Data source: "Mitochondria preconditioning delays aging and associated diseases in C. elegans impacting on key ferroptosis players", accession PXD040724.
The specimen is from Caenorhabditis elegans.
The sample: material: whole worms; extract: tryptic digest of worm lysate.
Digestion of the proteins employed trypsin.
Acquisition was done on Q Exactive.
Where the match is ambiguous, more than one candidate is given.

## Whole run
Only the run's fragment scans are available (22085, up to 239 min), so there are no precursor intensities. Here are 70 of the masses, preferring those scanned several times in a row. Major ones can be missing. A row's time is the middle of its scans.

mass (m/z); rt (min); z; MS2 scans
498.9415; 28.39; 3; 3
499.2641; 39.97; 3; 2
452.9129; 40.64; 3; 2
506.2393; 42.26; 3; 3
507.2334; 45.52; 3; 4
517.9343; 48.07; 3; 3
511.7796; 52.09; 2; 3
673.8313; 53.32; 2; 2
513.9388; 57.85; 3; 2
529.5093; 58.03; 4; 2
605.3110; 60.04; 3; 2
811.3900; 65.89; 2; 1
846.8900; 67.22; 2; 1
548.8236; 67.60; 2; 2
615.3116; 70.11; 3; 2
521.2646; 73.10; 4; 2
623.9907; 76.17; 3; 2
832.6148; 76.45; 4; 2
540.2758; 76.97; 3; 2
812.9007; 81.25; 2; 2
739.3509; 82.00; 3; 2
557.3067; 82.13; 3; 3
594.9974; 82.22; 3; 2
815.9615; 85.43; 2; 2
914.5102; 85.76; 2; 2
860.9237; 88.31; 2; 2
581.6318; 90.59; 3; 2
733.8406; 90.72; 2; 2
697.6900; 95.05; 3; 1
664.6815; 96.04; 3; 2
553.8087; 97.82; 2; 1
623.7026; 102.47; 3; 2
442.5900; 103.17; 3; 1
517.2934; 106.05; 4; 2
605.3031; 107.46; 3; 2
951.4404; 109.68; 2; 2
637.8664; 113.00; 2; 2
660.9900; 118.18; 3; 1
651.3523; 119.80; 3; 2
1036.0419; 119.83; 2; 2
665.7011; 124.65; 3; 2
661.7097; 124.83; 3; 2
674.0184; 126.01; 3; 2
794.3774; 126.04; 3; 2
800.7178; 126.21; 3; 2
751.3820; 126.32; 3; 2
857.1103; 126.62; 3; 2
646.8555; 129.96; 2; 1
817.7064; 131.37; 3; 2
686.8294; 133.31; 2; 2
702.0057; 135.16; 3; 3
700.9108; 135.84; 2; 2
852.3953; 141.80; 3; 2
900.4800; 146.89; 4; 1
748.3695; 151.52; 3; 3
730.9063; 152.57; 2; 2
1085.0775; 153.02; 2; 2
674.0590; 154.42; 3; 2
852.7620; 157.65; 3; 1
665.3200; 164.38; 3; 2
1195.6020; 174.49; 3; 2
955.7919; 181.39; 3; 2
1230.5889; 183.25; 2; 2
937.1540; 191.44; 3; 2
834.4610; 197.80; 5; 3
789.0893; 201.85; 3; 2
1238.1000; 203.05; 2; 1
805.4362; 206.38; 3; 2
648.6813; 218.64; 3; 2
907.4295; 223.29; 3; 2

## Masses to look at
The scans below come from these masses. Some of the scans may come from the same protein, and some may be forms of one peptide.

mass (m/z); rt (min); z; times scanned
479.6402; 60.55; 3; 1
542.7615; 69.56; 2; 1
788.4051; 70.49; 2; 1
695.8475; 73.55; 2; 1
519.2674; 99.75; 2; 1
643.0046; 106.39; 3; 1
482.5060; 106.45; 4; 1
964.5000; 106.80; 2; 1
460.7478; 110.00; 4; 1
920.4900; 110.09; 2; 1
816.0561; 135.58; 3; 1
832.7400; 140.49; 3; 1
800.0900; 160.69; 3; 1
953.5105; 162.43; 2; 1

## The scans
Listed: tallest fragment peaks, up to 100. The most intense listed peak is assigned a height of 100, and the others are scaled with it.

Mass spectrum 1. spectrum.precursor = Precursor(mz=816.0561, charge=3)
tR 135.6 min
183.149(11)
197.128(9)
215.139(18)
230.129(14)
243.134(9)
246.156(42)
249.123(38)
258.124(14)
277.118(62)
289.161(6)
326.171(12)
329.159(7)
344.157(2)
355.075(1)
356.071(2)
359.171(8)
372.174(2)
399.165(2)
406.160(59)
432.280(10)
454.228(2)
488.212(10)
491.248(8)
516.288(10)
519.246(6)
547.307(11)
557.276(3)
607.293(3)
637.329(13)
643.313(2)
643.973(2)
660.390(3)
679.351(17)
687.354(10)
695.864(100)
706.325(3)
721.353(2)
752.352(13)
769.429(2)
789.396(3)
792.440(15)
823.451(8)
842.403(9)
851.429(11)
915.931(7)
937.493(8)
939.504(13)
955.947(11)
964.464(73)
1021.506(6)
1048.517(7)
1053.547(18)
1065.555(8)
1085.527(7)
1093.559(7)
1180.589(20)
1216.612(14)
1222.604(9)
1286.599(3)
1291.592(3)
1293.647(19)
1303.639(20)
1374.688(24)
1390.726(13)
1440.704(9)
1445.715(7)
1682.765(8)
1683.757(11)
Identified fragments:
y2+ +AR 246.156
y5+ +YLD 637.329
y6+ +D 752.352
y7+ +V 851.429
y9+ +NK 1093.559
y10+ +E 1222.604
y11+ +A 1293.647
y12+ +F 1440.704
y14++ +NE 842.403
y15++ +F 915.931
y16++ +P 964.464
y18++ +EI 1085.527
b2+ +FE 277.118
b3+ +E 406.160
b4+ +I 519.246
y3-NH3+ 344.157
y16-NH3++ 955.947
a2+ 249.123
a4+ 491.248
EI-CO internal 215.139
EI internal 243.134
PFN internal 359.171
EEI internal 372.174
PFNE internal 488.212
Leading candidate: FEEIPFNEFAENKVDYLDAR
Conf.: 0.99
Protein: thiosulfate sulfurtransferase (mpst-3, H9G340)
Probably mixed in: WAASYNFLYNLNR [z=2] - b2+ 258.124, y2+ 289.161, b3+ 329.159, y4+ 516.288, y5+ 679.351, y6+ 792.440, y7+ 939.504, y8+ 1053.547, y9+ 1216.612, y10+ 1303.639, y12+ 1445.715

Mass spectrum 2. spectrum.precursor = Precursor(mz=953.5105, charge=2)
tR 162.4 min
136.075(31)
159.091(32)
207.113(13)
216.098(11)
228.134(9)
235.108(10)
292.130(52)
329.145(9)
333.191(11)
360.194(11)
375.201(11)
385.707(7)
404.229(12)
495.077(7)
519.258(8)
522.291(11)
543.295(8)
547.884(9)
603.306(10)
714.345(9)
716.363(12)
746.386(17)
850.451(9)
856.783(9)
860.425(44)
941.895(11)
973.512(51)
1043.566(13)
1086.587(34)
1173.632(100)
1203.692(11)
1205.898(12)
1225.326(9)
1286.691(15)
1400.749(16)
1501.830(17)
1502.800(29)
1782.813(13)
Identified fragments:
y2+ +WK 333.191
y3+ +A 404.229
y4+ +D 519.258
y7+ +GGL 746.386
y8+ +N 860.425
y9+ +L 973.512
y10+ +L 1086.587
y11+ +S 1173.632
y12+ +L 1286.691
y13+ +N 1400.749
y14+ +T 1501.830
b2+ +AY 235.108
b3+ +G 292.130
b15+ 1502.800
b7-NH3+ 716.363
a2+ 207.113
TN internal 216.098
NL internal 228.134
Y immonium 136.075
W immonium 159.091
Leading candidate: AYGLTNLSLLNGGLDAWK
Conf.: 0.99
Protein: thiosulfate sulfurtransferase (mpst-3, H9G340)

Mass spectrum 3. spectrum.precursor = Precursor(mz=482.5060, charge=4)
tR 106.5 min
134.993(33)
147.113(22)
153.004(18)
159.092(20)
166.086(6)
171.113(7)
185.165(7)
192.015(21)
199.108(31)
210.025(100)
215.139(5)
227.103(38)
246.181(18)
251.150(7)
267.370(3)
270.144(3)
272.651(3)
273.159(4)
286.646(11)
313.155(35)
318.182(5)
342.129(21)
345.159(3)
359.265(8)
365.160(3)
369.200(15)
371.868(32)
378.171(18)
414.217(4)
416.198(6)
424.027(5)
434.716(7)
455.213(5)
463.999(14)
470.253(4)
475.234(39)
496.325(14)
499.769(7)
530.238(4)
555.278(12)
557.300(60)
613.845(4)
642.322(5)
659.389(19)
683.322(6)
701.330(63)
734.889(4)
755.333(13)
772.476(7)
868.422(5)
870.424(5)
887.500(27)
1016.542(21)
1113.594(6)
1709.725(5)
Identified fragments:
y1+ +K 147.113
y2+ +V 246.181
y3+ +L 359.265
y4+ +H 496.325
y5+ +Y 659.389
y6+ +L 772.476
y7+ +D 887.500
y8+ +E 1016.542
y9+ +P 1113.594
y9++ 557.300
y9+++ 371.868
y10++ +L 613.845
b3+ +SKG 273.159
b5+ +MA 475.234
b6++ +P 286.646
b7+ +E 701.330
y8-H2O++ 499.769
b2-NH3+ 199.108
b7-H2O+ 683.322
PE internal 227.103
HL internal 251.150
PED internal 342.129
LYH internal 414.217
LPED internal 455.213
PEDLYH internal 755.333
Leading candidate: SKGMAPELPEDLYHLVK
Conf.: 0.99
Protein: Small ribosomal subunit protein uS15 (rps-13, P51404)

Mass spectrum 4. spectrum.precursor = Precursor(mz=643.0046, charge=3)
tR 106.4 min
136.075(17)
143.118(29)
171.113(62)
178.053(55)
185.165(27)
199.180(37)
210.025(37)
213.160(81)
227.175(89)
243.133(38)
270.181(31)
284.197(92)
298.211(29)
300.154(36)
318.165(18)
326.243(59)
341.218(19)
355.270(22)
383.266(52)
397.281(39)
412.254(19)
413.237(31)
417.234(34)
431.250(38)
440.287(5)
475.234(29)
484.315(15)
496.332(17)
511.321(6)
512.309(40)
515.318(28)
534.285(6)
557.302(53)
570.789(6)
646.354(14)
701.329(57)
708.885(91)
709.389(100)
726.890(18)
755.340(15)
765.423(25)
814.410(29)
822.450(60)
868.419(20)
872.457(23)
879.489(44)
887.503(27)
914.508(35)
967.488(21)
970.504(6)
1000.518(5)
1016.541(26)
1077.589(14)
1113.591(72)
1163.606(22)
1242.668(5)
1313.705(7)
Same neutral mass as scan 3, in a different charge state and at about the same time. Recurring here: that scan's b5+, b7+, y4+, y7+, y8+, y9+ and y9++.
Identified fragments:
y4+ 496.332
y7+ +DLY 887.503
y8+ +E 1016.541
y9+ +P 1113.591
y9++ 557.302
y12++ +PEL 726.890
b5+ 475.234
b7+ +PE 701.329
b8+ +L 814.410
Y immonium 136.075
Leading candidate: SKGMAPELPEDLYHLVK
Conf.: 0.90
Protein: Small ribosomal subunit protein uS15 (rps-13, P51404)

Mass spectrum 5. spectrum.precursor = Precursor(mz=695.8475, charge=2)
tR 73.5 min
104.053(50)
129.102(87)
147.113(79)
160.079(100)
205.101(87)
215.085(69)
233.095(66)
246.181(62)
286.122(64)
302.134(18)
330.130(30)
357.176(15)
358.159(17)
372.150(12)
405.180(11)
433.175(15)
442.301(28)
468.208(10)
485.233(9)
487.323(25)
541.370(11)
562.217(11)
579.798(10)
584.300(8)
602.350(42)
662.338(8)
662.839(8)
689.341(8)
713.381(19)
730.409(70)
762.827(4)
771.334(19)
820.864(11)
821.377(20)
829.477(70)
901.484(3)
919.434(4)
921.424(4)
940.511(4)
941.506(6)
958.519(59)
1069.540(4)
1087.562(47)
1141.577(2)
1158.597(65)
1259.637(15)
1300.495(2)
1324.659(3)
Identified fragments:
y1+ +K 147.113
y2+ +V 246.181
y4+ +QI 487.323
y5+ +D 602.350
y6+ +Q 730.409
y7+ +V 829.477
y8+ +E 958.519
y9+ +E 1087.562
y10+ +A 1158.597
y10++ 579.798
y11+ +T 1259.637
b2+ +MT 233.095
b4+ +AE 433.175
b5+ +E 562.217
y1-H2O+ 129.102
y6-NH3+ 713.381
y8-H2O+ 940.511
y10-NH3+ 1141.577
b2-H2O+ 215.085
b3-H2O+ 286.122
b7-H2O+ 771.334
a2+ 205.101
a4+ 405.180
TAE internal 302.134
AEE internal 330.130
EVQ internal 357.176
EEV internal 358.159
QDQ internal 372.150
QDQI internal 485.233
M immonium 104.053
Leading candidate: MTAEEVQDQIVK
Conf.: 0.99
Protein: Small ribosomal subunit protein uS15 (rps-13, P51404)

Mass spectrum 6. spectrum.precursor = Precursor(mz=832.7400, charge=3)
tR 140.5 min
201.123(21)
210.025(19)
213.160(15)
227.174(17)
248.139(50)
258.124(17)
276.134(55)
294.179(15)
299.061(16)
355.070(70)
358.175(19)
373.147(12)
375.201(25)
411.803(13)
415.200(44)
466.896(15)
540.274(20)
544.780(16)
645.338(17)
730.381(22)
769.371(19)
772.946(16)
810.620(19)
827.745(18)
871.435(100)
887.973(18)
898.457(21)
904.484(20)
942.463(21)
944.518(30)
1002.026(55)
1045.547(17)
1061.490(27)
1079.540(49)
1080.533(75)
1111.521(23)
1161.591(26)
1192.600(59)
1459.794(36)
Identified fragments: nothing assigned
Leading candidate: no reliable match

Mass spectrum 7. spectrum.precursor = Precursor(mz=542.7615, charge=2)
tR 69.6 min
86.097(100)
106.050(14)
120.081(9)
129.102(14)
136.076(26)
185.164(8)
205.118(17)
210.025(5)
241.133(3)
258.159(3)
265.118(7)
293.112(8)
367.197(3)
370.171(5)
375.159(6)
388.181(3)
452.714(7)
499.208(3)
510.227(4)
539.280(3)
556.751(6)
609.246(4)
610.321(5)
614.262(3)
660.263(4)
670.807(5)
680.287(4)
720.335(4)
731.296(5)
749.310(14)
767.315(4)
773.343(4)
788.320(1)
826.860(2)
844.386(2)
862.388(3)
Identified fragments:
y1+ +S 106.050
y2+ +V 205.118
b2+ +YE 293.112
b6+ 609.246
b7+ +A 680.287
b8+ +S 767.315
b8-H2O+ 749.310
b9-H2O+ 862.388
a2+ 265.118
L/I immonium 86.097
Y immonium 136.076
Leading candidate: YESGTAASLVS
Conf.: 0.99
Protein: Small ribosomal subunit protein uS15 (rps-13, P51404)

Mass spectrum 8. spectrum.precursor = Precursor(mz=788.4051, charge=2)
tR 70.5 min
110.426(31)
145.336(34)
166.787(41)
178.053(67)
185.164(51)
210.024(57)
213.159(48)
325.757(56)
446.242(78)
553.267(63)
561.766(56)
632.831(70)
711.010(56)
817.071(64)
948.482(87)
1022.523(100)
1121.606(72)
Identified fragments:
y4+ 446.242
y10+ 1022.523
y11+ +V 1121.606
b6+ 553.267
Leading candidate: ATGSHVTGAISFPMAK at M+1
Conf.: 0.60
Protein: thiosulfate sulfurtransferase (mpst-3, H9G340), if the peptide is right

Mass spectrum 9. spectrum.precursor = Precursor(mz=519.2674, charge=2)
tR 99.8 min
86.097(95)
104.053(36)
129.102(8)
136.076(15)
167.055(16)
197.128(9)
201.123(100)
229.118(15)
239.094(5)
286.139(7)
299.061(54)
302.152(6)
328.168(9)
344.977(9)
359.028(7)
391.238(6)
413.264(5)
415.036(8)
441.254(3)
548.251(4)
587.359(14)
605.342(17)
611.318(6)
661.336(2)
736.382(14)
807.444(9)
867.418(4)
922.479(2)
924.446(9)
Identified fragments:
y5+ 605.342
y6+ +M 736.382
y7+ +M 867.418
y8+ +G 924.446
b3+ +LGM 302.152
L/I immonium 86.097
M immonium 104.053
Leading candidate: LGMMSPFVR
Conf.: 0.99
Protein: Dihydrolipoyllysine-residue succinyltransferase component of 2-oxoglutarate dehydrogenase complex, mitochondrial (dlst-1, O45148)
Probably mixed in: DIGYPVMIK [z=2] - b2+ 229.118, b3+ 286.139, y3+ 391.238, y5+ 587.359, y7+ 807.444

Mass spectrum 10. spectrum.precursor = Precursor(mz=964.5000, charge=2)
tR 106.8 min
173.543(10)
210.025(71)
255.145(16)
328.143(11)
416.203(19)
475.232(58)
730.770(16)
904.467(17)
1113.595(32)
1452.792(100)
Identified fragments:
y9+ 1113.595
y12+ +PEL 1452.792
b5+ 475.232
b3-H2O+ 255.145
Leading candidate: SKGMAPELPEDLYHLVK at M+1
Conf.: 0.60
Protein: Small ribosomal subunit protein uS15 (rps-13, P51404), if the peptide is right

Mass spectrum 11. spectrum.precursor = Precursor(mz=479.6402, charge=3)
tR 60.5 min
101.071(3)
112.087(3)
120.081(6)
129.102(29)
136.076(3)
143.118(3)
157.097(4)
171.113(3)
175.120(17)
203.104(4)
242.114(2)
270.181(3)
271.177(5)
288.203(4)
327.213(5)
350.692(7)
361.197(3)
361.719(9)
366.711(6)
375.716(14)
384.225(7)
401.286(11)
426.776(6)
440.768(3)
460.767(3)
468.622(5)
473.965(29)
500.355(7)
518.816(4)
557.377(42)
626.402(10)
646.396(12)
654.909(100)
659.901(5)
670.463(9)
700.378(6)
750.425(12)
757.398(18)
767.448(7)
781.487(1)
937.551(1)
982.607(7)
Identified fragments:
y1+ +R 175.120
y2+ +L 288.203
y3+ +I 401.286
y4+ +V 500.355
y5+ +G 557.377
y6+ +I 670.463
y9+ +PSQ 982.607
y11++ +LR 626.402
y12++ +G 654.909
b7+ 767.448
b7++ 384.225
b8++ +I 440.768
b9+ +G 937.551
b10++ +V 518.816
y2-NH3+ 271.177
y7-NH3+ 781.487
y12-NH3++ 646.396
b7-NH3+ 750.425
b7-NH3++ 375.716
b9-NH3++ 460.767
precursor-NH3+++ 473.965
GV-CO internal 129.102
GL-CO internal 143.118
GV internal 157.097
GL internal 171.113
IGV internal 270.181
GLR internal 327.213
Q immonium 101.071
R-NH3 immonium 112.087
Leading candidate: KGLRPSQIGVILR
Conf.: 0.99
Protein: Small ribosomal subunit protein uS15 (rps-13, P51404)

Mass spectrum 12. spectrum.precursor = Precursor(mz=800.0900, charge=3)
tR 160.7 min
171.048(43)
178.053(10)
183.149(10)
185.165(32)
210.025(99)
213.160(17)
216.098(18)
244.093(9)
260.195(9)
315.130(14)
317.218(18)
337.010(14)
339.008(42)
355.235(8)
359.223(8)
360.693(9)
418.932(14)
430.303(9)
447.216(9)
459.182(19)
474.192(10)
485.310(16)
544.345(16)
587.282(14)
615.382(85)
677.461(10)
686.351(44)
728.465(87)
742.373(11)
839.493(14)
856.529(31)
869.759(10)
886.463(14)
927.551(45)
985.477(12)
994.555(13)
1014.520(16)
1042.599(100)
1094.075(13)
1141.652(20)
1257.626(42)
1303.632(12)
Identified fragments:
y2+ +LK 260.195
y3+ +G 317.218
y4+ +L 430.303
y5+ +N 544.345
y6+ +A 615.382
y7+ +I 728.465
y8+ +Q 856.529
y9+ +A 927.551
y10+ +D 1042.599
y11+ +V 1141.652
b2+ +VI 213.160
b7+ 686.351
b9+ +IS 886.463
b10+ +Q 1014.520
b12+ +QD 1257.626
y8-NH3+ 839.493
a2+ 185.165
SQ internal 216.098
QD internal 244.093
DAQ internal 315.130
SQQD internal 459.182
Leading candidate: VIGPDGFISQQDVDAQIANLGLK
Conf.: 0.99
Protein: thiosulfate sulfurtransferase (mpst-3, H9G340)

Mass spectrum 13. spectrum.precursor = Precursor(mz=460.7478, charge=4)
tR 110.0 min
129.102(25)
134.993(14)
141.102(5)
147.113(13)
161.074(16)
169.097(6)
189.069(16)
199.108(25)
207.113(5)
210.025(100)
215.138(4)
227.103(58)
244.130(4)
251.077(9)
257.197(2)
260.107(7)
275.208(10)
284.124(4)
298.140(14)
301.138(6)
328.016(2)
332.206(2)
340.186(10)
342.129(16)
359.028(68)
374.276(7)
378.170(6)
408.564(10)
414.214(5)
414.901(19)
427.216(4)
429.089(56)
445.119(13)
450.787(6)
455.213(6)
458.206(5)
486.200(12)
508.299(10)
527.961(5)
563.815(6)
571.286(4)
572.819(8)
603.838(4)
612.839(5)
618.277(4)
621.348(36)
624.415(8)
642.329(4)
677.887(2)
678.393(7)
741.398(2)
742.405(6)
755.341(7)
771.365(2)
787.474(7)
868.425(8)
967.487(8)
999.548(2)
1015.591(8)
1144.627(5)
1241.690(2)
Identified fragments:
y1+ +K 147.113
y2+ +K 275.208
y3+ +V 374.276
y5+ +HL 624.415
y6+ +Y 787.474
y7++ +L 450.787
y8+ +D 1015.591
y8++ 508.299
y9+ +E 1144.627
y9++ 572.819
y10+ +P 1241.690
y10++ 621.348
y11++ +L 677.887
y12++ +E 742.405
b2+ +GM 189.069
b3+ +A 260.107
b5+ +PE 486.200
y1-H2O+ 129.102
y2-H2O+ 257.197
y9-H2O++ 563.815
y10-NH3++ 612.839
a2+ 161.074
a5+ 458.206
APE internal 298.140
PEL internal 340.186
PED internal 342.129
LYH internal 414.214
LPED internal 455.213
PEDLY internal 618.277
Leading candidate: GMAPELPEDLYHLVKK
Conf.: 0.99
Protein: Small ribosomal subunit protein uS15 (rps-13, P51404)

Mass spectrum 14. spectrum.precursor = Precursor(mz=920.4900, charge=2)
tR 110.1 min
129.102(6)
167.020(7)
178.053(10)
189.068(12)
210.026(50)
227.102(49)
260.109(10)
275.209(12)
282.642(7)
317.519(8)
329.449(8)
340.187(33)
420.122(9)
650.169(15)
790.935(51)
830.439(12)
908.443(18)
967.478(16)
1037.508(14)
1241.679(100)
The same neutral mass as scan 13, at another charge and at about the same time. Shared peaks include that scan's b2+, b3+, y2+ and y10+.
Identified fragments:
y2+ +KK 275.209
y10+ 1241.679
y13++ +PEL 790.935
b2+ +GM 189.068
b3+ +A 260.109
y1-H2O+ 129.102
PE internal 227.102
PEL internal 340.187
Leading candidate: GMAPELPEDLYHLVKK
Conf.: 0.90
Protein: Small ribosomal subunit protein uS15 (rps-13, P51404)

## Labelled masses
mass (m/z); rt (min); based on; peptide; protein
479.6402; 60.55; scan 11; KGLRPSQIGVILR; rps-13
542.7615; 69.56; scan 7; YESGTAASLVS; rps-13
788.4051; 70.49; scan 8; ATGSHVTGAISFPMAK at M+1 (uncertain); mpst-3, if the peptide is right
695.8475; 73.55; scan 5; MTAEEVQDQIVK; rps-13
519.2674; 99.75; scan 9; LGMMSPFVR; dlst-1
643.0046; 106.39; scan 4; SKGMAPELPEDLYHLVK; rps-13
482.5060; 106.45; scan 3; SKGMAPELPEDLYHLVK; rps-13
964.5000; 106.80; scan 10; SKGMAPELPEDLYHLVK at M+1 (uncertain); rps-13, if the peptide is right
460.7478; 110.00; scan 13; GMAPELPEDLYHLVKK; rps-13
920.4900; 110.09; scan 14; GMAPELPEDLYHLVKK; rps-13
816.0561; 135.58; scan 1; FEEIPFNEFAENKVDYLDAR; mpst-3
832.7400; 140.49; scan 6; unknown; -
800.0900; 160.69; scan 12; VIGPDGFISQQDVDAQIANLGLK; mpst-3
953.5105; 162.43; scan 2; AYGLTNLSLLNGGLDAWK; mpst-3

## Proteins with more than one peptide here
- Scans 1, 2 and 12: 3 peptides of thiosulfate sulfurtransferase (mpst-3, H9G340). These scans cover residues 174-191, 222-241 and 277-299 of its 352 residues. Scan 8 may belong here too.
- Scans 3, 4, 5, 7, 11, 13 and 14: 5 peptides of Small ribosomal subunit protein uS15 (rps-13, P51404). These scans cover residues 28-39, 43-55, 77-94 and 141-151 of its 151 residues. Scan 10 may belong here too.